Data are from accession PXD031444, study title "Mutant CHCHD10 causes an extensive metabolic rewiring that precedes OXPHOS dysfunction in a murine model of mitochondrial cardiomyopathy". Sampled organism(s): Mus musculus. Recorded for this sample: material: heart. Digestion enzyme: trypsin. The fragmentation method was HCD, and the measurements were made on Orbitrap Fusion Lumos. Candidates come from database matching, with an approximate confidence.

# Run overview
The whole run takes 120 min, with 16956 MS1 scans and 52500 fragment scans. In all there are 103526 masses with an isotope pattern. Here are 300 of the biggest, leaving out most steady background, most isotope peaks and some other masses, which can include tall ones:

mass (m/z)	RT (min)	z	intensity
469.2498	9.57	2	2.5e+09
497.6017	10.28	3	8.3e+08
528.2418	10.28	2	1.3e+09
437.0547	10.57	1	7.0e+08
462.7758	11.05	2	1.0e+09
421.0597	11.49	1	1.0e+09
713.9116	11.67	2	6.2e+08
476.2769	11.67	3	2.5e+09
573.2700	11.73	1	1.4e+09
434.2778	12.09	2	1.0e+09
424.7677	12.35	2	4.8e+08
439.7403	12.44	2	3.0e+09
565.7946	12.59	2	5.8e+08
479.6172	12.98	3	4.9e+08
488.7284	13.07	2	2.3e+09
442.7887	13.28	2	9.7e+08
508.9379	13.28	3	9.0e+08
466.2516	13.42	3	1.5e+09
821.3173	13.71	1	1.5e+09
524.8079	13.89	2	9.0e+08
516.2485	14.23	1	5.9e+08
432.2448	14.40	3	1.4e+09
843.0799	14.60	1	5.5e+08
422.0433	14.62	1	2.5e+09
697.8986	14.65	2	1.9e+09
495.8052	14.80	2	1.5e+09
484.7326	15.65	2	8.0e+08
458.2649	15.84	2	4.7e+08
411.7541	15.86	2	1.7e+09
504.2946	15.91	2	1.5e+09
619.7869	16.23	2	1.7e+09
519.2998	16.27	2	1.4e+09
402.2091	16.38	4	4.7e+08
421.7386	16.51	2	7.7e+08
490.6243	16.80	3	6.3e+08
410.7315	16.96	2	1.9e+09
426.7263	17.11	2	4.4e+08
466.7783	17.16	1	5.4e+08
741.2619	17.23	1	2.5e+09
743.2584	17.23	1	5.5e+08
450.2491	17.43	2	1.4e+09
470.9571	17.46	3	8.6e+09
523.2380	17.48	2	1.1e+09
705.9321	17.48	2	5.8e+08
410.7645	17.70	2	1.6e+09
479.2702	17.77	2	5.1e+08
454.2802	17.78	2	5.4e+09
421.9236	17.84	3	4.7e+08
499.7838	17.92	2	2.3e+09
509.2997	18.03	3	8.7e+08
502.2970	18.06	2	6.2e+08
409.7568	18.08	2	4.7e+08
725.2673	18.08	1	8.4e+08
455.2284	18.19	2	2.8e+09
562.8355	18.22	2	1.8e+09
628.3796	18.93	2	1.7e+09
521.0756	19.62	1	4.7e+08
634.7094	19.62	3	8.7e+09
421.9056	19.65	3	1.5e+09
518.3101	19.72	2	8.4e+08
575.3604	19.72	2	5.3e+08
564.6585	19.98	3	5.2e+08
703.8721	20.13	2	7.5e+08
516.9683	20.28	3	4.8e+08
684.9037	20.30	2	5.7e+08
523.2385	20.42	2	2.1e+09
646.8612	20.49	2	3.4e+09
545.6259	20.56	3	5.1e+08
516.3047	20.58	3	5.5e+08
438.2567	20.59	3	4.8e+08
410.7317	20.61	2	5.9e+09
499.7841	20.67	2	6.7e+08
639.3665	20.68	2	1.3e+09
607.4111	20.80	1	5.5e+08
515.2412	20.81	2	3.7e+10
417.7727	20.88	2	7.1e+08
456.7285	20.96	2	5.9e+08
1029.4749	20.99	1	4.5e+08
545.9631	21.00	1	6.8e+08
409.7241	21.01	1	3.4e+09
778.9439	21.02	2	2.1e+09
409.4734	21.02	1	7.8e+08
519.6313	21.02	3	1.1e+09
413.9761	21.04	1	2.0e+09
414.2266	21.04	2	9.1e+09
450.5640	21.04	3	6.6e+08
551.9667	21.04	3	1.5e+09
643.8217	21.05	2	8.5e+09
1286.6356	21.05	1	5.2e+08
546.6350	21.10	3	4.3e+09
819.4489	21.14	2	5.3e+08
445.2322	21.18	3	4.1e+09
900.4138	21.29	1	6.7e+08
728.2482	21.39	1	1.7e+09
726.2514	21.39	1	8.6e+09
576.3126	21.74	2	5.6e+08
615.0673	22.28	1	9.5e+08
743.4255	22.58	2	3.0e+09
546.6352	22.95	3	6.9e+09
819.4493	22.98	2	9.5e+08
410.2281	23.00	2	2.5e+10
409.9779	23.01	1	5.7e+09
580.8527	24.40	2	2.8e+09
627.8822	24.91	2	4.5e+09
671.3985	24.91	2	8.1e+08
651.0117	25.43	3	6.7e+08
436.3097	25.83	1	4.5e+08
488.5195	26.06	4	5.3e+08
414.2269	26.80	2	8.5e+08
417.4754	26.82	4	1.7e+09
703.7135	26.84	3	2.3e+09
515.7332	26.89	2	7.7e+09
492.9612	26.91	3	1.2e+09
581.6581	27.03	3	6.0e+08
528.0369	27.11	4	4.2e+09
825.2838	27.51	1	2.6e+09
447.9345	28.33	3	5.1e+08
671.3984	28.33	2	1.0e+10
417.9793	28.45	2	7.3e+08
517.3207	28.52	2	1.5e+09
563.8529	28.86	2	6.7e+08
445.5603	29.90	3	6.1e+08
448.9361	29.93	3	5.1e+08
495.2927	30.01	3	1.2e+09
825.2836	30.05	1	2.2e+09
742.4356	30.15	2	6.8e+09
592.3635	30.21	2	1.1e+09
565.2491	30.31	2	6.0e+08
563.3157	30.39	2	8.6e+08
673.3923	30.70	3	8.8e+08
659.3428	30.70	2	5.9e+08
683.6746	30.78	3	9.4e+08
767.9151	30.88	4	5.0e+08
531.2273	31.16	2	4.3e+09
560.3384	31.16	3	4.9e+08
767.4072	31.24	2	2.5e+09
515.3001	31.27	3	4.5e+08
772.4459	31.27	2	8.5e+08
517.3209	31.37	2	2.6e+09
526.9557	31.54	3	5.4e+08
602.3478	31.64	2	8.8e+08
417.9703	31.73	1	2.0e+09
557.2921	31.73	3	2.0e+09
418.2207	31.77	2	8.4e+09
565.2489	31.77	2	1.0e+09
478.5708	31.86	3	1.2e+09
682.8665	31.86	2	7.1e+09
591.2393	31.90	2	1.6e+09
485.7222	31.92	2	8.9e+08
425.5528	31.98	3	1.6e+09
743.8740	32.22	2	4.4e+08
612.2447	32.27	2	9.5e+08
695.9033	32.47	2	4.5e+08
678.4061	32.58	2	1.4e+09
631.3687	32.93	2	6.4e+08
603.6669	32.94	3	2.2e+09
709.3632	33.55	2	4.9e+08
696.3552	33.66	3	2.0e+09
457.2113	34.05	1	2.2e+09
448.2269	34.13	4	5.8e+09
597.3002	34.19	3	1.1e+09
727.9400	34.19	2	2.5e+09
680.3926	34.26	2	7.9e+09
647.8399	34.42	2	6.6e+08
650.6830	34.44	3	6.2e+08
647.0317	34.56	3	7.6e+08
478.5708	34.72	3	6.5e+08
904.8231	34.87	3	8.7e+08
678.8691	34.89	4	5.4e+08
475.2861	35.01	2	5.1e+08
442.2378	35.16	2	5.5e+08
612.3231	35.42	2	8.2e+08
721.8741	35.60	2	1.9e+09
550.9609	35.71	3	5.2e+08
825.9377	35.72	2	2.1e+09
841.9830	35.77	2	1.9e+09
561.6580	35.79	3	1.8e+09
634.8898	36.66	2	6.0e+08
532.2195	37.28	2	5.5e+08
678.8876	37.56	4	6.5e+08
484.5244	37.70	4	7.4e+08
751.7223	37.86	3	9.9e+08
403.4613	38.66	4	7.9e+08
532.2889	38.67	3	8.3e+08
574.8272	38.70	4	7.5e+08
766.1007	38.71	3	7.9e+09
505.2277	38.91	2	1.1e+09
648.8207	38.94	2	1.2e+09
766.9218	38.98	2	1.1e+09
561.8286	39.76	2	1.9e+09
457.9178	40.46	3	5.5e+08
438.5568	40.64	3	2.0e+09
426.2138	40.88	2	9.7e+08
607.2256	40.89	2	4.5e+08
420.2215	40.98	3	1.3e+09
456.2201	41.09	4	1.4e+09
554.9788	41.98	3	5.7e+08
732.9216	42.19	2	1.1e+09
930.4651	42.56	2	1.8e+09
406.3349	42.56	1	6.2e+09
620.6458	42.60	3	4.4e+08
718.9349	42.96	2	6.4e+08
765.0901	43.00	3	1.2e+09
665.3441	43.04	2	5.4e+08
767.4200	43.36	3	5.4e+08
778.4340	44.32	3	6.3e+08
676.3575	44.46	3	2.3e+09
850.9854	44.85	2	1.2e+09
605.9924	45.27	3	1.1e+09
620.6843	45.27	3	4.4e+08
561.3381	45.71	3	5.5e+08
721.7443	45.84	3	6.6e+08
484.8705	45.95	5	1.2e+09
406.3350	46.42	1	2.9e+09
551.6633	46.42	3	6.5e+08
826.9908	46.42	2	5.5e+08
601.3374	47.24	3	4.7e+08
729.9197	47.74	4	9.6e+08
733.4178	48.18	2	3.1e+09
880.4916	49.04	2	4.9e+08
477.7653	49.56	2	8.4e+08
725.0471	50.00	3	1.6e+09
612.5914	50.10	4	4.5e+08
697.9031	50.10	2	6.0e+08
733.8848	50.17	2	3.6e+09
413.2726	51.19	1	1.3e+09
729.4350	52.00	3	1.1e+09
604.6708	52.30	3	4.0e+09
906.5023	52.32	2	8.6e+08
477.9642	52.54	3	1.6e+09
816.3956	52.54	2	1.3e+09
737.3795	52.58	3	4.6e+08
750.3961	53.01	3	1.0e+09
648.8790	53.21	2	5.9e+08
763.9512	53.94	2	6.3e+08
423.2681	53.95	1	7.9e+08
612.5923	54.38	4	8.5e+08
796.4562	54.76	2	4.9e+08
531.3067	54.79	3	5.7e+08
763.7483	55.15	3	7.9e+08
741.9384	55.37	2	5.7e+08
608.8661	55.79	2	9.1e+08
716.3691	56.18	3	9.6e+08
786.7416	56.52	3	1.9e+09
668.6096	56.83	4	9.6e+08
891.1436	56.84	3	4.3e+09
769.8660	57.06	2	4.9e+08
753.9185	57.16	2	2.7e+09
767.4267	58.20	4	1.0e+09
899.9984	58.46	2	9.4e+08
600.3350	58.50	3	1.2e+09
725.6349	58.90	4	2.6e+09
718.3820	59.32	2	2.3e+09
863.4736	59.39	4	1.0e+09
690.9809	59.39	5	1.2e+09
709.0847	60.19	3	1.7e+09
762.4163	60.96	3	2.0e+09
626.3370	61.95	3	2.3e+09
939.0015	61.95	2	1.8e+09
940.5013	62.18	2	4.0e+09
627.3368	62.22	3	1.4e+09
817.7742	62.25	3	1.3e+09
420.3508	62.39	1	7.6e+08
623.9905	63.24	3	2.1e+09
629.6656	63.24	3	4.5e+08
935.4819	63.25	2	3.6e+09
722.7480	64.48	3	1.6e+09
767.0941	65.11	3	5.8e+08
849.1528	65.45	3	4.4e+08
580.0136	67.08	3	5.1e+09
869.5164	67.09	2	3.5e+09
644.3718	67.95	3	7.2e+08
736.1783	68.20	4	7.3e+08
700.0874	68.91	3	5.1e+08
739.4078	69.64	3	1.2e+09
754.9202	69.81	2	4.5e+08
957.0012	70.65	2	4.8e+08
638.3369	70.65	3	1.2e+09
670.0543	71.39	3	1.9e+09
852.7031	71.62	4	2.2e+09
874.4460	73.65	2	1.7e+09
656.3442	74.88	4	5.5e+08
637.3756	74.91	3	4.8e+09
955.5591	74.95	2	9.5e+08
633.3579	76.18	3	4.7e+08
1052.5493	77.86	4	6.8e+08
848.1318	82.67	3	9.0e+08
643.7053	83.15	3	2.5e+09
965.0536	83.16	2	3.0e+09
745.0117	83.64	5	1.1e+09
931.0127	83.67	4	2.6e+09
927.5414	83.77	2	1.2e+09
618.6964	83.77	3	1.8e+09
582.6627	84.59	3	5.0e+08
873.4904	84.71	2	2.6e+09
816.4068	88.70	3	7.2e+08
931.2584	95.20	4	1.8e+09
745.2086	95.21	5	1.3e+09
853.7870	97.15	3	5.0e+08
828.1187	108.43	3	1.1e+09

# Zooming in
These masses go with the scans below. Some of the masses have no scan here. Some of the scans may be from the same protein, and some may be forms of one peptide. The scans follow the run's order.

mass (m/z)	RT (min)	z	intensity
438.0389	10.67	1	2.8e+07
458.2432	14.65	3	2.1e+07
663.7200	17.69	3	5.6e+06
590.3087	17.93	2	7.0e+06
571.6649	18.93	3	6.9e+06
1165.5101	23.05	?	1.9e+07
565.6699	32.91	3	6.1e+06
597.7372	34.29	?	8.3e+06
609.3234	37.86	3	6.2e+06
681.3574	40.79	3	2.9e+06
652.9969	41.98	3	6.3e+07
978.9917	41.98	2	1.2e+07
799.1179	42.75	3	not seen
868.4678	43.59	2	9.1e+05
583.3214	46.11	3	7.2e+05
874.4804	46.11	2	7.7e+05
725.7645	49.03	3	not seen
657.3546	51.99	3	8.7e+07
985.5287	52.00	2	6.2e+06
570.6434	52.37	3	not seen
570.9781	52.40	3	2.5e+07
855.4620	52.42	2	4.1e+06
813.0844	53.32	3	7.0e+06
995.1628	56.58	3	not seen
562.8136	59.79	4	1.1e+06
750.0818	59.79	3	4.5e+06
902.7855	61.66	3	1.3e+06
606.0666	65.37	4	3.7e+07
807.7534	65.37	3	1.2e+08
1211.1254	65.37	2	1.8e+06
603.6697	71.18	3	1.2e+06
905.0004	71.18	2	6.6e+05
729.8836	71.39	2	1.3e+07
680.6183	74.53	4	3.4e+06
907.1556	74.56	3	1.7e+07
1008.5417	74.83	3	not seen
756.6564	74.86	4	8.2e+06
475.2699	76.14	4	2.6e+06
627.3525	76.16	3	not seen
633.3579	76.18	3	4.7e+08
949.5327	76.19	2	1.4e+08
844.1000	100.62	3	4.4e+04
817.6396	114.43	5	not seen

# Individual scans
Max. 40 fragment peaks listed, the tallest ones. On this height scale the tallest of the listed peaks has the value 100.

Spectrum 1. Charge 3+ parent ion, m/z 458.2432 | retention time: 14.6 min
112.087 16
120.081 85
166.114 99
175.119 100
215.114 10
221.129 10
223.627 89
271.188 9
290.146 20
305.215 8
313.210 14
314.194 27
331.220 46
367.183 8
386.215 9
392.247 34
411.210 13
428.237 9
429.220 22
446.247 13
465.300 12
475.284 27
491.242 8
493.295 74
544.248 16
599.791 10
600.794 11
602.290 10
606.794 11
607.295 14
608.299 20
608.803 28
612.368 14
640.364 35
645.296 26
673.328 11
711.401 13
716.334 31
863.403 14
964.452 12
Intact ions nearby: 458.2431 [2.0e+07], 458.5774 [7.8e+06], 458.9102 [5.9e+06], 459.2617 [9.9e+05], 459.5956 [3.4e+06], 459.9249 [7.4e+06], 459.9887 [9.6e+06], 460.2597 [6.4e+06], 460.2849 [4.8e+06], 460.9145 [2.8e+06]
Interpreted peaks:
mz,ion
175.119,y1
331.220,y2
166.114,y2^2
446.247,y3
223.627,y3^2
367.183,y6^2
491.242,y8^2
392.247,b1
493.295,b2
640.364,b3
711.401,b4
313.210,y2-18
314.194,y2-17
428.237,y3-18
429.220,y3-17
215.114,y3-17^2
544.248,y4-17
645.296,y5-17
716.334,y6-17
863.403,y7-17
964.452,y8-17
475.284,b2-18
465.300,a2
612.368,a3
112.087,immonium R-17
120.081,immonium F
305.215,tag ion
Sequence: [TMTpro]-STFATDDRR
Estimated confidence: confident, 99%
Protein: Enoyl-CoA hydratase, mitochondrial (Echs1, Q8BH95)

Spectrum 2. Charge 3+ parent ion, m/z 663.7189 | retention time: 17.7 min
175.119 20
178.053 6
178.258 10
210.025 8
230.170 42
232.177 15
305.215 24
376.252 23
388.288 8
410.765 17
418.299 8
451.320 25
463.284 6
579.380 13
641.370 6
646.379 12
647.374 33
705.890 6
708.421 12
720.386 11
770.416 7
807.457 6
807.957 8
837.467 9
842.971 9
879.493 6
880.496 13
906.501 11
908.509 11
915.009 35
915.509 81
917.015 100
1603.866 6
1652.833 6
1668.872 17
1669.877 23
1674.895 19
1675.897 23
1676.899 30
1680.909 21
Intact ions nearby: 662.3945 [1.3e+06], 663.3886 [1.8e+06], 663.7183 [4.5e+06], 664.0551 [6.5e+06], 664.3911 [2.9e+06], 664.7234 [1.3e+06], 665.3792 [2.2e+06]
Interpreted peaks:
mz,ion
451.320,y1
579.380,y2
708.421,y3
837.467,y4
807.457,y9^2
376.252,b1
463.284,b2
720.386,b5
641.370,b7^2
705.890,b8^2
305.215,tag ion
807.957,y9^2 13C
Sequence: [TMTpro]-ASGAEK[TMTpro]EEQK[TMTpro]
Estimated confidence: confident, 99%
Protein: GTPase IMAP family member 4 (Gimap4, Q99JY3)

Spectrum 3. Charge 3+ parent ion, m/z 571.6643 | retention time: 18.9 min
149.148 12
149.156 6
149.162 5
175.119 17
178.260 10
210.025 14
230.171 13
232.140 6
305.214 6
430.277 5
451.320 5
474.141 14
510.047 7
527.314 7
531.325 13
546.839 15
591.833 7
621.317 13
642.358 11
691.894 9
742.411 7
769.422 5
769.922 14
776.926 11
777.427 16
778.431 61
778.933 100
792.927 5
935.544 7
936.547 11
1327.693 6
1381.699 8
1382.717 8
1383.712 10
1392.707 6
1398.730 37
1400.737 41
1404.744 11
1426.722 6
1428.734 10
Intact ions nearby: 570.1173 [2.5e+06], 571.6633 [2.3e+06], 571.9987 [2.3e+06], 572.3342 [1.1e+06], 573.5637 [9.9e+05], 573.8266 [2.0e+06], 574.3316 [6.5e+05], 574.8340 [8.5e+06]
Interpreted peaks:
mz,ion
175.119,y1
232.140,y2
430.277,y4
531.325,y5
546.839,y7^2
621.317,b3
527.314,b4^2
591.833,b5^2
642.358,b6^2
691.894,b7^2
305.214,tag ion
Sequence: [TMTpro]-SNDK[TMTpro]ETVVGR
Estimated confidence: confident, 99%
Protein: Cation-dependent mannose-6-phosphate receptor (M6pr, P24668)

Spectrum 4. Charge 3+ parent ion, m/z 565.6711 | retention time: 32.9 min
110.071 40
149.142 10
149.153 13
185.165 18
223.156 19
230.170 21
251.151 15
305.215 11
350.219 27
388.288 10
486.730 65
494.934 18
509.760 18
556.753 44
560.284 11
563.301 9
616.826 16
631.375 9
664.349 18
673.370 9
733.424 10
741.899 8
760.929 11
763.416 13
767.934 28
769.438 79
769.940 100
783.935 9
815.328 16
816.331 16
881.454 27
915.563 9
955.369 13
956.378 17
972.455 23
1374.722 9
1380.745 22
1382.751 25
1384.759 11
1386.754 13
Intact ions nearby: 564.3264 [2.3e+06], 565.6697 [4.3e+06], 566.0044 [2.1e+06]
Interpreted peaks:
mz,ion
631.375,y8^2
563.301,b2
664.349,b3
763.416,b4
915.563,y5-17
305.215,tag ion
Sequence: [TMTpro]-EETVPLRK[TMTpro]D
Estimated confidence: leaning, 70%
Competing matches: none of these (doubtful, 30%)
Protein: Proteasome subunit beta type-1 (Psmb1, O09061), if the peptide is right

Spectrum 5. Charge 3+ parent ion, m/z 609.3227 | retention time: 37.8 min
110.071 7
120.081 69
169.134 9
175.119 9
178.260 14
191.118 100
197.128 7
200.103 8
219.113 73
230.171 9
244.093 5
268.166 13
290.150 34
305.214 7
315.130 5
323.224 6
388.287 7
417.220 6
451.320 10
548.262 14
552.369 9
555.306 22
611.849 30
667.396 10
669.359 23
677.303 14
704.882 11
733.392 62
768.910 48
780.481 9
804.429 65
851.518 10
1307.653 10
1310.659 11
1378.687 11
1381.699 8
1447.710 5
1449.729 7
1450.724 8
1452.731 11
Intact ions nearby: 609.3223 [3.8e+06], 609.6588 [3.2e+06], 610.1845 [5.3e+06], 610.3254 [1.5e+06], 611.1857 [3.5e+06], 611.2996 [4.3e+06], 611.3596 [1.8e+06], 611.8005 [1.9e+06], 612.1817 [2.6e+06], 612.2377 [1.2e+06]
Interpreted peaks:
mz,ion
175.119,y1
417.220,y3
548.262,y4
677.303,y5
555.306,y6^2
611.849,y7^2
669.359,y8^2
704.882,y9^2
733.392,y10^2
768.910,y11^2
804.429,y12^2
219.113,b2
290.150,b3
191.118,a2
200.103,int AAG
244.093,int GAD
315.130,int AGAD
120.081,immonium F
305.214,tag ion
Sequence: AFAAGADIK[TMTpro]EMQNR
Estimated confidence: confident, 99%
Protein: Enoyl-CoA hydratase, mitochondrial (Echs1, Q8BH95)

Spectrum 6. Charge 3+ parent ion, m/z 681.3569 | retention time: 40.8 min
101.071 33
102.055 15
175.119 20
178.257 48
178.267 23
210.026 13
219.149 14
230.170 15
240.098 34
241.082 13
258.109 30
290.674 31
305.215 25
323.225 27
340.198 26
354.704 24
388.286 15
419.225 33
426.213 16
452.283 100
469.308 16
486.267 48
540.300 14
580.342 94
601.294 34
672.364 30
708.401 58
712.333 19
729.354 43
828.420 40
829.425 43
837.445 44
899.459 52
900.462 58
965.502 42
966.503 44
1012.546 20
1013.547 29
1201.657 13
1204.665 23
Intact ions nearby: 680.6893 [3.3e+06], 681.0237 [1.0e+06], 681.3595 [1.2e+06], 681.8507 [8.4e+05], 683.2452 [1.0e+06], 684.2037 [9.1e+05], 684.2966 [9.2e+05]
Interpreted peaks:
mz,ion
175.119,y1
452.283,b1
580.342,b2
708.401,b3
837.445,b4
965.502,b5
486.267,y4-64
601.294,y5-64
729.354,y6-64
828.420,y7-64
899.459,y8-64
1012.546,y9-64
101.071,immonium Q
102.055,immonium E
305.215,tag ion
829.425,y7-64 13C
900.462,y8-64 13C
966.503,b5 13C
1013.547,y9-64 13C
Sequence: [TMTpro]-FQQEQLAVQDEM[Oxidation]VR via the M+1 peak
Estimated confidence: leaning, 65%
Competing matches: none of these (doubtful, 35%)
Protein: MICOS complex subunit Mic25 (Chchd6, Q91VN4), if the peptide is right

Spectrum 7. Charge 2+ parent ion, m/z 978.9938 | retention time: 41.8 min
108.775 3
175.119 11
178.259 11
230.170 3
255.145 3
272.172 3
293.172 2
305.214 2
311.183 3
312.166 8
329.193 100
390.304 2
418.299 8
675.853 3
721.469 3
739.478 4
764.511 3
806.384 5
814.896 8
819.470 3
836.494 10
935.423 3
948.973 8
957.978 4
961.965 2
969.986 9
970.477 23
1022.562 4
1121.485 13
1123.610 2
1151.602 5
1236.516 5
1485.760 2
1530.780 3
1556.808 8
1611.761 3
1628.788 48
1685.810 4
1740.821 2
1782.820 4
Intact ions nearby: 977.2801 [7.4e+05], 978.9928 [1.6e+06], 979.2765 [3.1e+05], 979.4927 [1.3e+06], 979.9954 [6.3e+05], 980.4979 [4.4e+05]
Interpreted peaks:
mz,ion
175.119,y1
272.172,y2
329.193,y3
806.384,y8
935.423,y9
1121.485,y11
1236.516,y12
418.299,b1
721.469,b3
836.494,b4
1022.562,b6
1151.602,b7
675.853,b10^2
1628.788,b12
814.896,b12^2
1685.810,b13
255.145,y2-17
311.183,y3-18
312.166,y3-17
819.470,b4-17
1611.761,b12-17
390.304,a1
1123.610,a7
969.986,prec-18^2
970.477,prec-17^2
305.214,tag ion
Sequence: [TMTpro]-IFRDGEEAGAYDGPR
Estimated confidence: confident, 99%
Protein: Protein disulfide-isomerase A3 (Pdia3, P27773)

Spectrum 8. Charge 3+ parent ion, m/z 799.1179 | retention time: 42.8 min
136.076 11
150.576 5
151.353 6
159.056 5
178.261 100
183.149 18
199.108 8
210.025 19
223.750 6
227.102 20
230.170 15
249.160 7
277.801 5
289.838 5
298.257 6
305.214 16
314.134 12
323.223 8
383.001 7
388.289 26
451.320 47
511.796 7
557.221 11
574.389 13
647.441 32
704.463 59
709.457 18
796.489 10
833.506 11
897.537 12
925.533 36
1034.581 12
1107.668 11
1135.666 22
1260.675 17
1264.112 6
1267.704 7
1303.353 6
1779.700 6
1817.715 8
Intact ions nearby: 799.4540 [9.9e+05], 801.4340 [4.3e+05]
Interpreted peaks:
mz,ion
451.320,y1
647.441,y3
704.463,y4
833.506,y5
1034.581,y7
1260.675,y9
709.457,b3
796.489,b4
925.533,b5
511.796,b6^2
1135.666,b7
249.160,a2
897.537,a5
1107.668,a7
199.108,int EP-28
227.102,int EP
314.134,int SEP
557.221,int PESNE
136.076,immonium Y
305.214,tag ion
Sequence: YLK[TMTpro]SEPIPESNEGPVK[TMTpro]
Estimated confidence: confident, 99%
Protein: Protein disulfide-isomerase A3 (Pdia3, P27773)

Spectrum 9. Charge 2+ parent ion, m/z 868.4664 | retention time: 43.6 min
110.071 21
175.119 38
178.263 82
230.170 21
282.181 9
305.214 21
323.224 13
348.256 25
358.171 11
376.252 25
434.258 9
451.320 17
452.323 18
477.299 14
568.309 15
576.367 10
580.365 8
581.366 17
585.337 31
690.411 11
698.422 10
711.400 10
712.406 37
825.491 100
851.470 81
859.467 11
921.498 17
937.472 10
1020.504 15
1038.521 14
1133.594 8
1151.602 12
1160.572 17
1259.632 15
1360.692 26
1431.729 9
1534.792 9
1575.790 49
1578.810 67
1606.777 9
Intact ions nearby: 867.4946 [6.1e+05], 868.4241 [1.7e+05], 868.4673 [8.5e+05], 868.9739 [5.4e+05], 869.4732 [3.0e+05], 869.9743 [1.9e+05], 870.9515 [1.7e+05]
Interpreted peaks:
mz,ion
175.119,y1
585.337,y5
698.422,y6
1160.572,y10
1259.632,y11
1360.692,y12
376.252,b1
477.299,b2
576.367,b3
690.411,b4
937.472,b6
1038.521,b7
1151.602,b8
358.171,y3-17
568.309,y5-17
1020.504,b7-18
1133.594,b8-18
348.256,a1
859.467,prec-18^2
282.181,int PIA
305.214,tag ion
Sequence: [TMTpro]-ATVNC[Carbamidomethyl]STIPIAER
Estimated confidence: fairly confident, 90%
Protein: Nuclear pore complex protein Nup88 (Nup88, Q8CEC0)

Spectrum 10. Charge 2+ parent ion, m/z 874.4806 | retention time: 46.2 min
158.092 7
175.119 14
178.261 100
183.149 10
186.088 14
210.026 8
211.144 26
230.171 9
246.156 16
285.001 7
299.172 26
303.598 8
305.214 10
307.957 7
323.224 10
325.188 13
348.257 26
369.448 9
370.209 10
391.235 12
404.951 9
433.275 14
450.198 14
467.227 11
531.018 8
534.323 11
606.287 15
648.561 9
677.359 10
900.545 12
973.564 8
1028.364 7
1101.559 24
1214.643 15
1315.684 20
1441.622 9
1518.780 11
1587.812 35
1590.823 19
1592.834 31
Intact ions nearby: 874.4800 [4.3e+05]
Interpreted peaks:
mz,ion
175.119,y1
246.156,y2
606.287,y6
1101.559,y11
1214.643,y12
1315.684,y13
433.275,b1
534.323,b2
900.545,b6
158.092,y1-17
305.214,tag ion
Sequence: [TMTpro]-QTLGPVLESSGEAR
Estimated confidence: confident, 99%
Protein: Oxysterol-binding protein-related protein 3 (Osbpl3, Q9DBS9)

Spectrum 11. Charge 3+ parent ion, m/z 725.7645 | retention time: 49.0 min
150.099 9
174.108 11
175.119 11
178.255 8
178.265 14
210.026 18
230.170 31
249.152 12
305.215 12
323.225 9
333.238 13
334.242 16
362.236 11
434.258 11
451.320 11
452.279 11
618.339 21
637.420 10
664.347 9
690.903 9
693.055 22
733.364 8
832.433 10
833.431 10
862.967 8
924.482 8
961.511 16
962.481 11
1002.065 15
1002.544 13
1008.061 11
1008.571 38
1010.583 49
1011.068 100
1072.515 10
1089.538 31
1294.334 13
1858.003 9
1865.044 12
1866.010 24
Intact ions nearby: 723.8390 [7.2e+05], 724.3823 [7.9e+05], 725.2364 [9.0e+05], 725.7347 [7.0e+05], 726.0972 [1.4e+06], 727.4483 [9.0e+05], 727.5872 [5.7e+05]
Interpreted peaks: none made
Sequence: no confident match

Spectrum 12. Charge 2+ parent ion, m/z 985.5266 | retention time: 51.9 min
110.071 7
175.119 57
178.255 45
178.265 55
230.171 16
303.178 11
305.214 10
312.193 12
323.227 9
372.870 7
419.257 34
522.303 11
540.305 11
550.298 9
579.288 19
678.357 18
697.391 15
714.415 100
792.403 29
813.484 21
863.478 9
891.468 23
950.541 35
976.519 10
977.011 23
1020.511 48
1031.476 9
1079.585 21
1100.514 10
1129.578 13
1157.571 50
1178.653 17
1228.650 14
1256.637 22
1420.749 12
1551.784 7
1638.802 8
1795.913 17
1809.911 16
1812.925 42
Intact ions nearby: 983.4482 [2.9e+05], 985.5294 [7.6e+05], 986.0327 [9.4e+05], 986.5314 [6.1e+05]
Interpreted peaks:
mz,ion
175.119,y1
714.415,y6
813.484,y7
950.541,y8
1079.585,y9
1178.653,y10
1420.749,y12
1551.784,y13
419.257,b1
550.298,b2
678.357,b3
792.403,b4
891.468,b5
1020.511,b6
1157.571,b7
579.288,b7^2
1256.637,b8
697.391,y6-17
522.303,a2
863.478,a5
1129.578,a7
1228.650,a8
976.519,prec-18^2
977.011,prec-17^2
312.193,int PLT
540.305,int PLTLD
110.071,immonium H
305.214,tag ion
Sequence: [TMTpro]-NMQNVEHVPLTLDR
Estimated confidence: confident, 99%
Protein: Proteasome subunit beta type-1 (Psmb1, O09061)

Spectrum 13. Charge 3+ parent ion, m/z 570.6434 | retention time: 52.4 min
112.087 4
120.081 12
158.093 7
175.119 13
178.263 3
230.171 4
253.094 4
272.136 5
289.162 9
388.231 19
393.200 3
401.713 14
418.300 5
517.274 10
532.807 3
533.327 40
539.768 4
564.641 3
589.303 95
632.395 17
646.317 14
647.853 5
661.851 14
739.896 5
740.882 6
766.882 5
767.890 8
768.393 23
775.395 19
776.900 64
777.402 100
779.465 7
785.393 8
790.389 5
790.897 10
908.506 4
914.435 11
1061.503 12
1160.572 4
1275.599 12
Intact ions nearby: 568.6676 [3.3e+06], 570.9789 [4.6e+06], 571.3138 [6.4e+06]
Interpreted peaks:
mz,ion
175.119,y1
289.162,y3
388.231,y4
517.274,y5
646.317,y6
401.713,y7^2
539.768,y9^2
589.303,y10^2
418.300,b1
533.327,b2
632.395,b3
779.465,b4
908.506,b5
532.807,b6^2
661.851,b8^2
739.896,b10^2
158.093,y1-17
272.136,y3-17
785.393,y7-17
393.200,y7-17^2
914.435,y8-17
1061.503,y9-17
1160.572,y10-17
1275.599,y11-17
564.641,prec-18^3
112.087,immonium R-17
120.081,immonium F
Sequence: [TMTpro]-IDVFEREEVGGR
Estimated confidence: confident, 99%
Protein: Prenylcysteine oxidase 1 (Pcyox1, Q9CQF9)

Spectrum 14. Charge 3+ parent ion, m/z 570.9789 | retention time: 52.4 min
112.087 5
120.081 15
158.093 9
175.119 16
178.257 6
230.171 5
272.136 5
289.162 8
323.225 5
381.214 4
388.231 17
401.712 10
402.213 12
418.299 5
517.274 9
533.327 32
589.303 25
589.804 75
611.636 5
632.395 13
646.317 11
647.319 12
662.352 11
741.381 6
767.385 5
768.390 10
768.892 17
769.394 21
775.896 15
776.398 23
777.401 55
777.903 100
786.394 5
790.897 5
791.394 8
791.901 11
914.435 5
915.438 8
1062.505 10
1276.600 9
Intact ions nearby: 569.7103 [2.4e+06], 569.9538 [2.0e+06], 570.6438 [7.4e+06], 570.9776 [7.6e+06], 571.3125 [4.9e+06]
Interpreted peaks:
mz,ion
175.119,y1
289.162,y3
388.231,y4
517.274,y5
646.317,y6
401.712,y7^2
589.303,y10^2
418.299,b1
533.327,b2
632.395,b3
158.093,y1-17
272.136,y3-17
914.435,y8-17
112.087,immonium R-17
120.081,immonium F
402.213,y7^2 13C
589.804,y10^2 13C
647.319,y6 13C
915.438,y8-17 13C
Sequence: [TMTpro]-IDVFEREEVGGR via the M+1 peak
Estimated confidence: confident, 99%
Protein: Prenylcysteine oxidase 1 (Pcyox1, Q9CQF9)

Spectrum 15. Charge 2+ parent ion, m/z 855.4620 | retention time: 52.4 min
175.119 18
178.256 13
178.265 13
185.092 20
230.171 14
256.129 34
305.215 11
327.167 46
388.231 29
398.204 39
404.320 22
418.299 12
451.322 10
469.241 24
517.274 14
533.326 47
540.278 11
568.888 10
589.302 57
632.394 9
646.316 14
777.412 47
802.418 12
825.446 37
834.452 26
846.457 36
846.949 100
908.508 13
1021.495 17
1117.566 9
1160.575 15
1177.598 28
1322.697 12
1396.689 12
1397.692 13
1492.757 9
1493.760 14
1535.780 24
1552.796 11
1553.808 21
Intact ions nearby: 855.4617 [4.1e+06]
The same neutral mass as scan 13, in a different charge state and at about the same time. Shared peaks include scan 13's b2, b3, b5, y1, y4, y5, y6 and y10^2.
Interpreted peaks:
mz,ion
175.119,y1
388.231,y4
517.274,y5
646.316,y6
802.418,y7
1177.598,y10
589.302,y10^2
418.299,b1
533.326,b2
632.394,b3
908.508,b5
1322.697,b8
1160.575,y10-17
846.457,prec-18^2
846.949,prec-17^2
305.215,tag ion
Sequence: [TMTpro]-IDVFEREEVGGR
Estimated confidence: confident, 99%
Protein: Prenylcysteine oxidase 1 (Pcyox1, Q9CQF9)

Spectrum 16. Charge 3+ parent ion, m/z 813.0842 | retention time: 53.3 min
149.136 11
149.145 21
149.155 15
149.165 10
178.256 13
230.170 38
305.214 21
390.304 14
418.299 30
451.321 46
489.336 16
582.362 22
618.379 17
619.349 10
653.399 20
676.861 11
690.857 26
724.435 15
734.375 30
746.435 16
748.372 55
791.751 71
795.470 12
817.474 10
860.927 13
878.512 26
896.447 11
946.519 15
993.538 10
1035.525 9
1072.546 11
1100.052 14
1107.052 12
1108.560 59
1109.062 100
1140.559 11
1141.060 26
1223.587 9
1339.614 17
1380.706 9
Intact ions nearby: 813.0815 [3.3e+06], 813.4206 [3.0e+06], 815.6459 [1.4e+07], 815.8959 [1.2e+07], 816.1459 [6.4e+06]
Interpreted peaks:
mz,ion
451.321,y1
582.362,y2
653.399,y3
724.435,y4
795.470,y5
418.299,b1
489.336,b2
618.379,b3
746.435,b4
817.474,b5
946.519,b6
1380.706,b9
690.857,b9^2
748.372,b10^2
878.512,y6-64
993.538,y7-64
1108.560,y8-64
390.304,a1
791.751,prec-64^3
305.214,tag ion
Sequence: [TMTpro]-LAEQAERYDDM[Oxidation]AAAMK[TMTpro]
Estimated confidence: confident, 99%
Protein: 14-3-3 protein gamma (Ywhag, P61982) (or a close relative)

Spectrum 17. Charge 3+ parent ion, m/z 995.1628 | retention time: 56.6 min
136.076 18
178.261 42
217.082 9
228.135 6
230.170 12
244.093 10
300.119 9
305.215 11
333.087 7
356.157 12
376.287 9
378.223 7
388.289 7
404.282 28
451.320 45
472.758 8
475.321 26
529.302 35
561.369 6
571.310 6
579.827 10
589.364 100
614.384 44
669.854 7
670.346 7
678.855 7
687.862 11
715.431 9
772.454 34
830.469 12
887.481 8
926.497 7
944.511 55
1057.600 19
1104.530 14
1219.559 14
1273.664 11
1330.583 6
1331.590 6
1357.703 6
Interpreted peaks:
mz,ion
451.320,y1
614.384,y2
715.431,y3
772.454,y4
887.481,y5
472.758,y6^2
1104.530,y7
1219.559,y8
404.282,b1
475.321,b2
589.364,b3
830.469,b6
944.511,b7
1057.600,b8
1273.664,b10
1330.583,y9-17
926.497,b7-18
1357.703,b11-17
376.287,a1
561.369,a3
217.082,int TD
228.135,int NL
244.093,int QD
333.087,int DC[Carbamidomethyl]G
356.157,int NPSG
136.076,immonium Y
305.215,tag ion
1331.590,y9-17 13C
Sequence: [TMTpro]-VANPSGNLTDTYVQDC[Carbamidomethyl]GDGTYK[TMTpro]
Estimated confidence: confident, 99%
Protein: Filamin-A (Flna, Q8BTM8)

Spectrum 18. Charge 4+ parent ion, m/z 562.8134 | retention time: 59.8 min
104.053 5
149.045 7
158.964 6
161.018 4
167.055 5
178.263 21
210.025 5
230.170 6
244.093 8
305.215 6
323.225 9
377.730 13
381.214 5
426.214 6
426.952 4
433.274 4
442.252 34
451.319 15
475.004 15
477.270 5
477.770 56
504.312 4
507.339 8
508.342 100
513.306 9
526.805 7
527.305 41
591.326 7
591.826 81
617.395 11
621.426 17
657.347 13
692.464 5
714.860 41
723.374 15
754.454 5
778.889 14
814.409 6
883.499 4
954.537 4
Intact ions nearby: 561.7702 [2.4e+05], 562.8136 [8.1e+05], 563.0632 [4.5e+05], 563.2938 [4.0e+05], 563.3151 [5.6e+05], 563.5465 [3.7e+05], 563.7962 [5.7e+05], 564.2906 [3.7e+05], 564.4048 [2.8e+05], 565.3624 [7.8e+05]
Interpreted peaks:
mz,ion
451.319,y1
508.342,y2
621.426,y3
692.464,y4
433.274,b1
504.312,b2
617.395,b3
754.454,b4
377.730,b4^2
883.499,b5
442.252,b5^2
954.537,b6
477.770,b6^2
527.305,b7^2
591.826,b8^2
657.347,b9^2
714.860,b10^2
778.889,b11^2
814.409,b12^2
244.093,int DQ
104.053,immonium M
305.215,tag ion
Sequence: [TMTpro]-QALHEAVEMDQAIGK[TMTpro]
Estimated confidence: confident, 99%
Protein: Alkaline phosphatase, tissue-nonspecific isozyme (Alpl, P09242)

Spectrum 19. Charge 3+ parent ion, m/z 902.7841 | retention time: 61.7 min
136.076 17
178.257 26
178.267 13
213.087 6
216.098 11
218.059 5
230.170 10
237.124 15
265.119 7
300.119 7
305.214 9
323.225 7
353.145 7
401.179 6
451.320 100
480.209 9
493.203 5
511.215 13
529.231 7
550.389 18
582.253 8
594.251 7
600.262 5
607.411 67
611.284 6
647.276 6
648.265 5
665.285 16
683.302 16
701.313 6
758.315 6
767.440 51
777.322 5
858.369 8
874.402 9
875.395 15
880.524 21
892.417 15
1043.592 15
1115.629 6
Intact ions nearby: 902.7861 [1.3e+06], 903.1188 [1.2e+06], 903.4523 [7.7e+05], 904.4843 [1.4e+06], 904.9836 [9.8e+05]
Interpreted peaks:
mz,ion
451.320,y1
550.389,y2
607.411,y3
767.440,y4
880.524,y5
1043.592,y6
265.119,b2
480.209,b4
594.251,b5
665.285,b6
892.417,b8
647.276,b6-18
648.265,b6-17
874.402,b8-18
875.395,b8-17
237.124,a2
213.087,int PD
216.098,int NT
218.059,int C[Carbamidomethyl]G
300.119,int PDS
401.179,int NTNA
493.203,int YNTN
136.076,immonium Y
305.214,tag ion
Sequence: TYNTNAQVPDSAGTATAYLC[Carbamidomethyl]GVK[TMTpro]
Estimated confidence: confident, 99%
Protein: Alkaline phosphatase, tissue-nonspecific isozyme (Alpl, P09242)

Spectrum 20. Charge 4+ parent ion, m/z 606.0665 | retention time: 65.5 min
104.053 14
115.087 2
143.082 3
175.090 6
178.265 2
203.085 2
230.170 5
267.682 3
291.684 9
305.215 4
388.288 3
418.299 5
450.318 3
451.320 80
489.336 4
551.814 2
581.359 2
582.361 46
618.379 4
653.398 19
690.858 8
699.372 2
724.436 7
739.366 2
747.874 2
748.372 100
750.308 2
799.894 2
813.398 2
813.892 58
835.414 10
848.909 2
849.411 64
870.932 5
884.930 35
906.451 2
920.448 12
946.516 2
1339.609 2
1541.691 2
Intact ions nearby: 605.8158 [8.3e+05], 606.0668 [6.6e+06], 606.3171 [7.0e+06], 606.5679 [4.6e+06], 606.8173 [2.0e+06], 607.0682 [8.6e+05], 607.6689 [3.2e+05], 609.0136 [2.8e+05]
Relative to scan 16, the neutral mass is about 15.99 Da lighter. Shared peaks include scan 16's b3, b6, b9^2, b10^2, y1, y2, y3 and y4.
Interpreted peaks:
mz,ion
451.320,y1
582.361,y2
291.684,y2^2
653.398,y3
724.436,y4
418.299,b1
489.336,b2
618.379,b3
946.516,b6
551.814,b7^2
690.858,b9^2
748.372,b10^2
813.892,b11^2
849.411,b12^2
884.930,b13^2
920.448,b14^2
739.366,b10-18^2
115.087,int AA-28
143.082,int AA
175.090,int MA-28
203.085,int MA
104.053,immonium M
305.215,tag ion
Sequence: [TMTpro]-LAEQAERYDDMAAAMK[TMTpro]
Estimated confidence: confident, 99%
Protein: 14-3-3 protein gamma (Ywhag, P61982) (or a close relative)

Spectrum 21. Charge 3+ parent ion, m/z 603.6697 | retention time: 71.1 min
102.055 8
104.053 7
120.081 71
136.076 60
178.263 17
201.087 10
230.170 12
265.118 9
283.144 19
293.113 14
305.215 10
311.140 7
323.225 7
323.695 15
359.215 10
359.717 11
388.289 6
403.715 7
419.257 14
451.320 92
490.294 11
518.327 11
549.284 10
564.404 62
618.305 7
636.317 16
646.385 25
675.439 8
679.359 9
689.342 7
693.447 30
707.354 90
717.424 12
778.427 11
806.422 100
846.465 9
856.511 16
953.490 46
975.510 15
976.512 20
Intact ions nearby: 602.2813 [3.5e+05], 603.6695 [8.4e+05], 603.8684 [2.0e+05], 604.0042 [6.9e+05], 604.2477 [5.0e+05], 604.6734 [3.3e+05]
Interpreted peaks:
mz,ion
451.320,y1
564.404,y2
693.447,y3
856.511,y4
549.284,b2
636.317,b3
707.354,b4
806.422,b5
953.490,b6
675.439,y3-18
618.305,b3-18
689.342,b4-18
679.359,a4
778.427,a5
265.118,int YE-28
283.144,int FY-28
293.113,int YE
311.140,int FY
102.055,immonium E
120.081,immonium F
136.076,immonium Y
305.215,tag ion
Sequence: [TMTpro]-EDSAVFYELK[TMTpro]
Estimated confidence: confident, 99%
Protein: Probable ATP-dependent RNA helicase DDX23 (Ddx23, D3Z0M9)

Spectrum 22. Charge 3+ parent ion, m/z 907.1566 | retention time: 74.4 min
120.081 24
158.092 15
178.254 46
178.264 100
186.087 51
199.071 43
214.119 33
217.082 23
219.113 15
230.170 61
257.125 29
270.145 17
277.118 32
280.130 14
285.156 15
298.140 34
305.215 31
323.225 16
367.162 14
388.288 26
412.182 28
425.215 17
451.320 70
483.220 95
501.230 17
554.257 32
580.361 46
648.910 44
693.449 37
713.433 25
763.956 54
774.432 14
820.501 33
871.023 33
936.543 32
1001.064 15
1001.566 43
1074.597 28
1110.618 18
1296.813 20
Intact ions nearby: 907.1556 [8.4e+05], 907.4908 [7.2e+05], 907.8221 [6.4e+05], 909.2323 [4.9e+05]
Interpreted peaks:
mz,ion
451.320,y1
580.361,y2
693.449,y3
1296.813,y6
648.910,y6^2
713.433,y7^2
763.956,y8^2
820.501,y9^2
871.023,y10^2
936.543,y11^2
1001.064,y12^2
1074.597,y13^2
217.082,b2
501.230,b5
199.071,b2-18
298.140,b3-18
412.182,b4-18
483.220,b5-18
554.257,b6-18
158.092,int NA-28
186.087,int NA
214.119,int VN
219.113,int AF
257.125,int NAA
277.118,int FE
285.156,int VNA
120.081,immonium F
305.215,tag ion
Sequence: ESVNAAFEMTLTEGNK[TMTpro]LEK[TMTpro]
Estimated confidence: confident, 99%
Protein: Enoyl-CoA hydratase, mitochondrial (Echs1, Q8BH95)

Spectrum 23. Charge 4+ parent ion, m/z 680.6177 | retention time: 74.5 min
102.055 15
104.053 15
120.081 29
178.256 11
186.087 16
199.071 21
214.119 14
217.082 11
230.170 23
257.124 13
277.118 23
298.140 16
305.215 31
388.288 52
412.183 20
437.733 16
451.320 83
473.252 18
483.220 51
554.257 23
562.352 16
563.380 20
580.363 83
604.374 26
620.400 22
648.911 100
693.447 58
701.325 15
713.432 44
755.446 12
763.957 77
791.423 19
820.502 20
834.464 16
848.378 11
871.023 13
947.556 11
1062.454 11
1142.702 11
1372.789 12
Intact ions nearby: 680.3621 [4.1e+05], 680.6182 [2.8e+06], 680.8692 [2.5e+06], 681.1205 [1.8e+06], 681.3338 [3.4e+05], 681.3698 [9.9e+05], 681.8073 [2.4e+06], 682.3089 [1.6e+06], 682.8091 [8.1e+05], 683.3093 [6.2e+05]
The same neutral mass as scan 22, at another charge and at about the same time. Shared peaks include scan 22's y1, y2, y3, y6^2, y7^2, y8^2, y9^2 and y10^2.
Interpreted peaks:
mz,ion
451.320,y1
580.363,y2
693.447,y3
563.380,y4^2
620.400,y5^2
648.911,y6^2
713.432,y7^2
763.957,y8^2
820.502,y9^2
871.023,y10^2
217.082,b2
848.378,b8
562.352,y2-18
755.446,y8-17^2
199.071,b2-18
298.140,b3-18
412.183,b4-18
483.220,b5-18
554.257,b6-18
701.325,b7-18
1062.454,b10-18
102.055,a1
186.087,int NA
214.119,int VN
257.124,int NAA
277.118,int FE
604.374,int GNK[TMTpro]
104.053,immonium M
120.081,immonium F
305.215,tag ion
Sequence: ESVNAAFEMTLTEGNK[TMTpro]LEK[TMTpro]
Estimated confidence: confident, 99%
Protein: Enoyl-CoA hydratase, mitochondrial (Echs1, Q8BH95)

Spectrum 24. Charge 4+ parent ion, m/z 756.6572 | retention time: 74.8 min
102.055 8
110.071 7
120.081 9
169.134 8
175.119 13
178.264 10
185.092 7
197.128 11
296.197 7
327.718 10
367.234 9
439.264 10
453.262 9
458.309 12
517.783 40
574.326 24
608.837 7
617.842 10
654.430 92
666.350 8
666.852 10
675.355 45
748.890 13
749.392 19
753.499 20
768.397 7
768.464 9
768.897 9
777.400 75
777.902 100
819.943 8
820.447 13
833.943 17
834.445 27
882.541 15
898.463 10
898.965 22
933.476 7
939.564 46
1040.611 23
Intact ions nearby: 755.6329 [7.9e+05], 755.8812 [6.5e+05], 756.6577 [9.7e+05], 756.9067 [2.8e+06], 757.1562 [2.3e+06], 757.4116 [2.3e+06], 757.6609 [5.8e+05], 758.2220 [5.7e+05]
Interpreted peaks:
mz,ion
175.119,y1
458.309,y4
654.430,y6
327.718,y6^2
753.499,y7
882.541,y8
939.564,y9
1040.611,y10
768.464,b4
453.262,b5^2
517.783,b6^2
574.326,b7^2
617.842,b8^2
675.355,b9^2
748.890,b10^2
777.400,b11^2
833.943,b12^2
898.463,b13^2
608.837,b8-18^2
666.350,b9-18^2
768.397,b11-18^2
169.134,int VP-28
197.128,int VP
296.197,int VPV
367.234,int PVVA
102.055,immonium E
110.071,immonium H
120.081,immonium F
666.852,b9-18^2 13C
749.392,b10^2 13C
768.897,b11-18^2 13C
777.902,b11^2 13C
834.445,b12^2 13C
Sequence: [TMTpro]-KTFSHELSDFGLESTTGEVPVVAIR
Estimated confidence: tentative, 60%
Competing matches: K[TMTpro]TFSHELSDFGLESTTGEVPVVAIR (tentative, 40%)
Protein: Protein disulfide-isomerase A3 (Pdia3, P27773)

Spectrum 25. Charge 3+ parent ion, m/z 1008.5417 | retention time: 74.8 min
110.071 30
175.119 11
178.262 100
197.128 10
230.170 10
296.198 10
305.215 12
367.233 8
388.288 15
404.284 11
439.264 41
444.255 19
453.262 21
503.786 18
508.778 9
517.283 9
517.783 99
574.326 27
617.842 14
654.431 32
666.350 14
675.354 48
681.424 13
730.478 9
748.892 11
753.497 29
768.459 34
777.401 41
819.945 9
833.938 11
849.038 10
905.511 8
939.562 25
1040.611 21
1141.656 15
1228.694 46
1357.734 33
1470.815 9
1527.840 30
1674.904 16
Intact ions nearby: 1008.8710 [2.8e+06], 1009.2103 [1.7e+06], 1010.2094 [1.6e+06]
Interpreted peaks:
mz,ion
175.119,y1
654.431,y6
753.497,y7
939.562,y9
1040.611,y10
1141.656,y11
1228.694,y12
1357.734,y13
1470.815,y14
1527.840,y15
1674.904,y16
681.424,b3
768.459,b4
905.511,b5
453.262,b5^2
517.783,b6^2
574.326,b7^2
617.842,b8^2
675.354,b9^2
748.892,b10^2
777.401,b11^2
833.938,b12^2
444.255,b5-18^2
508.778,b6-18^2
666.350,b9-18^2
197.128,int VP
296.198,int VPV
367.233,int PVVA
110.071,immonium H
305.215,tag ion
Sequence: [TMTpro]-KTFSHELSDFGLESTTGEVPVVAIR
Estimated confidence: fairly confident, 95%
Protein: Protein disulfide-isomerase A3 (Pdia3, P27773)

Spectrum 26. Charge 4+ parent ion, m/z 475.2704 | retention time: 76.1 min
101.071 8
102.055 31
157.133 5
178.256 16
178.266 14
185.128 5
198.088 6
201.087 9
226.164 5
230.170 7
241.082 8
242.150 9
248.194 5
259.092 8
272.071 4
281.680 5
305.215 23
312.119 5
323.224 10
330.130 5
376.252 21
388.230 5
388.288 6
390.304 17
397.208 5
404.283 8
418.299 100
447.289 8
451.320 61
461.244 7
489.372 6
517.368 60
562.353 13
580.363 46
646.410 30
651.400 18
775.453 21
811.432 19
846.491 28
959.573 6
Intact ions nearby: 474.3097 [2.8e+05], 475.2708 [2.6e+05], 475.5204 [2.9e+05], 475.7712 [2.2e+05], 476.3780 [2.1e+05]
Interpreted peaks:
mz,ion
451.320,y1
226.164,y1^2
580.363,y2
651.400,y3
811.432,y4
418.299,b1
517.368,b2
646.410,b3
775.453,b4
846.491,b5
959.573,b6
562.353,y2-18
281.680,y2-18^2
461.244,y5-18^2
390.304,a1
489.372,a2
157.133,int AI-28
185.128,int AI
201.087,int EA
241.082,int EE-18
242.150,int IQ
259.092,int EE
312.119,int EEA-18
330.130,int EEA
101.071,immonium Q
102.055,immonium E
305.215,tag ion
Sequence: [TMTpro]-LVEEAIQC[Carbamidomethyl]AEK[TMTpro]
Estimated confidence: confident, 99%
Protein: Enoyl-CoA hydratase, mitochondrial (Echs1, Q8BH95)

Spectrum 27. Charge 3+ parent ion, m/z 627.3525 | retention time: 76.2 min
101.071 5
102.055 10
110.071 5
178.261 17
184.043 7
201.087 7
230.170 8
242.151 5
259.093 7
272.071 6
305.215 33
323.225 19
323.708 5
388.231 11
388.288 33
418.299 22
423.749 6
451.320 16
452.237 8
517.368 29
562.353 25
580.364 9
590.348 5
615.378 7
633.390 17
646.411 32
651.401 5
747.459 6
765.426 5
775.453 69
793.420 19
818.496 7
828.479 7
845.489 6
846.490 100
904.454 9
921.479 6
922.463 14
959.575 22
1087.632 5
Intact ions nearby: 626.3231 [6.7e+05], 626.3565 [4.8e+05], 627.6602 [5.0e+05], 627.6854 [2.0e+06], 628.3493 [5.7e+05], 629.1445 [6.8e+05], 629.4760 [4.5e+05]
Relative to scan 26, the neutral mass is about 18.02 Da lighter. Shared peaks include that scan's b1, b2, b3, b4, b5, b6 and y1. Moved by the same mass: scan 26's y2 to 562.353, y3 to 633.390, y4 to 793.420.
Interpreted peaks:
mz,ion
451.320,y1
562.353,y2
633.390,y3
793.420,y4
921.479,y5
418.299,b1
517.368,b2
646.411,b3
775.453,b4
846.490,b5
959.575,b6
1087.632,b7
615.378,y3-18
904.454,y5-17
452.237,y5-18^2
828.479,b5-18
747.459,a4
818.496,a5
201.087,int EA
242.151,int IQ
259.093,int EE
101.071,immonium Q
102.055,immonium E
305.215,tag ion
Sequence: [TMTpro]-LVEEAIQC[Carbamidomethyl]AE[Dehydrated]K[TMTpro]
Estimated confidence: fairly confident, 85%
Competing matches: none of these (doubtful, 15%)
Protein: Enoyl-CoA hydratase, mitochondrial (Echs1, Q8BH95)

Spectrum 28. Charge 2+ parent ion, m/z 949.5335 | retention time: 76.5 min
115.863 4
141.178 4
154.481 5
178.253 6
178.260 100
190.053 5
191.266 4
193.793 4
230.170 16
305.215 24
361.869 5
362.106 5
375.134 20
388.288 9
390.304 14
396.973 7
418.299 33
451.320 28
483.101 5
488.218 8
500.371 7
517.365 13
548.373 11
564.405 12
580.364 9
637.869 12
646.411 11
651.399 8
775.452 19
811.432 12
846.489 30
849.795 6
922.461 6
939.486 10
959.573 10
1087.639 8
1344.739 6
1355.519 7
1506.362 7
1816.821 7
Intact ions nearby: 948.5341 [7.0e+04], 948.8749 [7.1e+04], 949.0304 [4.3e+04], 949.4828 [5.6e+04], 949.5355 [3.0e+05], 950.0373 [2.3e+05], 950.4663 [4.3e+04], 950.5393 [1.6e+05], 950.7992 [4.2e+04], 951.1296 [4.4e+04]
The same neutral mass as scan 26, in a different charge state and at about the same time. Shared peaks include that scan's b3, b4, b5, b6, y1, y2, y3 and y4.
Interpreted peaks:
mz,ion
451.320,y1
580.364,y2
651.399,y3
811.432,y4
939.486,y5
418.299,b1
517.365,b2
646.411,b3
775.452,b4
846.489,b5
959.573,b6
1087.639,b7
922.461,y5-17
390.304,a1
305.215,tag ion
Sequence: [TMTpro]-LVEEAIQC[Carbamidomethyl]AEK[TMTpro]
Estimated confidence: confident, 99%
Protein: Enoyl-CoA hydratase, mitochondrial (Echs1, Q8BH95)

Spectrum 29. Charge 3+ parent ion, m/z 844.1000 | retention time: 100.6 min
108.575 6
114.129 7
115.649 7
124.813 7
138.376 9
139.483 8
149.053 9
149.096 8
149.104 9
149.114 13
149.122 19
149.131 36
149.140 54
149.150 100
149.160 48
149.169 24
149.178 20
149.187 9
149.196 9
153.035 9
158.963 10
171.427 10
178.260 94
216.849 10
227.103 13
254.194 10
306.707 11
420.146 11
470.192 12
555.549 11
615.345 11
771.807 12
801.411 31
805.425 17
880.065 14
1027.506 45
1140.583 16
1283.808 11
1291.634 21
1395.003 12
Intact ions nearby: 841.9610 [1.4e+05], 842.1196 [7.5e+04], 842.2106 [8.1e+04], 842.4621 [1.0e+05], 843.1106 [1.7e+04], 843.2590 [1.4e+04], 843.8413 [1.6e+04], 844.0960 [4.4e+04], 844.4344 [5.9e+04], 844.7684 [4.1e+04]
Interpreted peaks:
mz,ion
805.425,y7
1291.634,y12
615.345,b2
801.411,b4
1027.506,b6
1140.583,b7
Sequence: [TMTpro]-FYEGPELVADSNVVLDTAMR
Estimated confidence: fairly confident, 90%
Protein: Cartilage oligomeric matrix protein (Comp, Q9R0G6)

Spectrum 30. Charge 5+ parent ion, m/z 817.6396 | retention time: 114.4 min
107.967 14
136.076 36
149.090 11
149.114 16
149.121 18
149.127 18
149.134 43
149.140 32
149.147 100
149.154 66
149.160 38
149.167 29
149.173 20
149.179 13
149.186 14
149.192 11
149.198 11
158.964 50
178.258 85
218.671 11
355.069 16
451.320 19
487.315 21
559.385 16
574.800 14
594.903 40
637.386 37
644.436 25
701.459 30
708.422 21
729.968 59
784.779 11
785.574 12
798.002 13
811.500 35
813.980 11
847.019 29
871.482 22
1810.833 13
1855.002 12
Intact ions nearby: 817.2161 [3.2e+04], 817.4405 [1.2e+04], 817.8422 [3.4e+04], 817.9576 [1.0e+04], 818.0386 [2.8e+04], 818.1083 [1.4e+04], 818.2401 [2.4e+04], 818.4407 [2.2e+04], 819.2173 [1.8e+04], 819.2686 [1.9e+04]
Interpreted peaks:
mz,ion
451.320,y1
637.386,y3
708.422,y4
871.482,y5
559.385,b5^2
594.903,b6^2
644.436,b7^2
701.459,b8^2
729.968,b9^2
811.500,b10^2
847.019,b11^2
136.076,immonium Y
Sequence: [TMTpro]-K[TMTpro]PVIAAVNGYALGGGC[Carbamidomethyl]ELAMMC[Carbamidomethyl]DIIYAGEK[TMTpro]
Estimated confidence: fairly confident, 90%
Protein: Enoyl-CoA hydratase, mitochondrial (Echs1, Q8BH95)

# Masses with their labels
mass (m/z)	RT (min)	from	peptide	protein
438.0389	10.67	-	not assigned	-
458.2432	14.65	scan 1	[TMTpro]-STFATDDRR	Echs1
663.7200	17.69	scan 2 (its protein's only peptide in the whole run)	[TMTpro]-ASGAEK[TMTpro]EEQK[TMTpro]	Gimap4 (rests on one peptide)
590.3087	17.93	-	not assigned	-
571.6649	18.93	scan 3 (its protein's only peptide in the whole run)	[TMTpro]-SNDK[TMTpro]ETVVGR	M6pr (rests on one peptide)
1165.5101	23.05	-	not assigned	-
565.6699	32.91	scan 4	[TMTpro]-EETVPLRK[TMTpro]D (uncertain)	Psmb1, if the peptide is right
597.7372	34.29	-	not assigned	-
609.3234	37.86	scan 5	AFAAGADIK[TMTpro]EMQNR	Echs1
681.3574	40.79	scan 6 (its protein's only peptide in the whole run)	[TMTpro]-FQQEQLAVQDEM[Oxidation]VR via the M+1 peak (uncertain)	Chchd6, if the peptide is right (rests on one peptide)
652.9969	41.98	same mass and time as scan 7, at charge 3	[TMTpro]-IFRDGEEAGAYDGPR	Pdia3
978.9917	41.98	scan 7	[TMTpro]-IFRDGEEAGAYDGPR	Pdia3
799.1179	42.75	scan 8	YLK[TMTpro]SEPIPESNEGPVK[TMTpro]	Pdia3
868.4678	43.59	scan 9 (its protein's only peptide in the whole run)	[TMTpro]-ATVNC[Carbamidomethyl]STIPIAER	Nup88 (rests on one peptide)
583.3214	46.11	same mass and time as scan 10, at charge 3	[TMTpro]-QTLGPVLESSGEAR	Osbpl3
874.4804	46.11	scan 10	[TMTpro]-QTLGPVLESSGEAR	Osbpl3
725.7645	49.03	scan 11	not assigned	-
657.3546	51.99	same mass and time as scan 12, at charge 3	[TMTpro]-NMQNVEHVPLTLDR	Psmb1
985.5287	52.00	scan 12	[TMTpro]-NMQNVEHVPLTLDR	Psmb1
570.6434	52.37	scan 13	[TMTpro]-IDVFEREEVGGR	Pcyox1
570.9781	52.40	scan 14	[TMTpro]-IDVFEREEVGGR via the M+1 peak	Pcyox1
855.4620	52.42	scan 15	[TMTpro]-IDVFEREEVGGR	Pcyox1
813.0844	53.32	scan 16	[TMTpro]-LAEQAERYDDM[Oxidation]AAAMK[TMTpro]	Ywhag (or a close relative)
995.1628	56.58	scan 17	[TMTpro]-VANPSGNLTDTYVQDC[Carbamidomethyl]GDGTYK[TMTpro]	Flna
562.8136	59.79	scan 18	[TMTpro]-QALHEAVEMDQAIGK[TMTpro]	Alpl
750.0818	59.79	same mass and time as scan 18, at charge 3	[TMTpro]-QALHEAVEMDQAIGK[TMTpro]	Alpl
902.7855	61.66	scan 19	TYNTNAQVPDSAGTATAYLC[Carbamidomethyl]GVK[TMTpro]	Alpl
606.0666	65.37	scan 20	[TMTpro]-LAEQAERYDDMAAAMK[TMTpro]	Ywhag (or a close relative)
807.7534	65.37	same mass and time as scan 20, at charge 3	[TMTpro]-LAEQAERYDDMAAAMK[TMTpro]	Ywhag (or a close relative)
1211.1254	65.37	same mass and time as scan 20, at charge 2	[TMTpro]-LAEQAERYDDMAAAMK[TMTpro]	Ywhag (or a close relative)
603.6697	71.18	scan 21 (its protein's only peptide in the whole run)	[TMTpro]-EDSAVFYELK[TMTpro]	Ddx23 (rests on one peptide)
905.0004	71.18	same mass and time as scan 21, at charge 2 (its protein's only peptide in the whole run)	[TMTpro]-EDSAVFYELK[TMTpro]	Ddx23 (rests on one peptide)
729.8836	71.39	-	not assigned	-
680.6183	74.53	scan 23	ESVNAAFEMTLTEGNK[TMTpro]LEK[TMTpro]	Echs1
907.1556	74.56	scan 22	ESVNAAFEMTLTEGNK[TMTpro]LEK[TMTpro]	Echs1
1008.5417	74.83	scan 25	[TMTpro]-KTFSHELSDFGLESTTGEVPVVAIR	Pdia3
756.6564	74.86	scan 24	[TMTpro]-KTFSHELSDFGLESTTGEVPVVAIR (site uncertain)	Pdia3
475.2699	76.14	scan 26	[TMTpro]-LVEEAIQC[Carbamidomethyl]AEK[TMTpro]	Echs1
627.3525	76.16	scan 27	[TMTpro]-LVEEAIQC[Carbamidomethyl]AE[Dehydrated]K[TMTpro]	Echs1
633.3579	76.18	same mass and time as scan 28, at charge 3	[TMTpro]-LVEEAIQC[Carbamidomethyl]AEK[TMTpro]	Echs1
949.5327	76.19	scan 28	[TMTpro]-LVEEAIQC[Carbamidomethyl]AEK[TMTpro]	Echs1
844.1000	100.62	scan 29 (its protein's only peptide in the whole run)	[TMTpro]-FYEGPELVADSNVVLDTAMR	Comp (rests on one peptide)
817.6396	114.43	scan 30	[TMTpro]-K[TMTpro]PVIAAVNGYALGGGC[Carbamidomethyl]ELAMMC[Carbamidomethyl]DIIYAGEK[TMTpro]	Echs1

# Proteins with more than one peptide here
- Scans 1, 5, 22, 23, 26, 27, 28 and 30: 5 peptides of Enoyl-CoA hydratase, mitochondrial (Echs1, Q8BH95). These scans cover residues 93-106, 128-157, 218-228, 242-260 and 265-273 of its 290 residues.
- Scans 7, 8, 24 and 25: 3 peptides of Protein disulfide-isomerase A3 (Pdia3, P27773). These scans cover residues 105-119, 305-329 and 364-379 of its 505 residues.
- Scans 18 and 19: 2 peptides of Alkaline phosphatase, tissue-nonspecific isozyme (Alpl, P09242). These scans cover residues 100-122 and 347-361 of its 524 residues.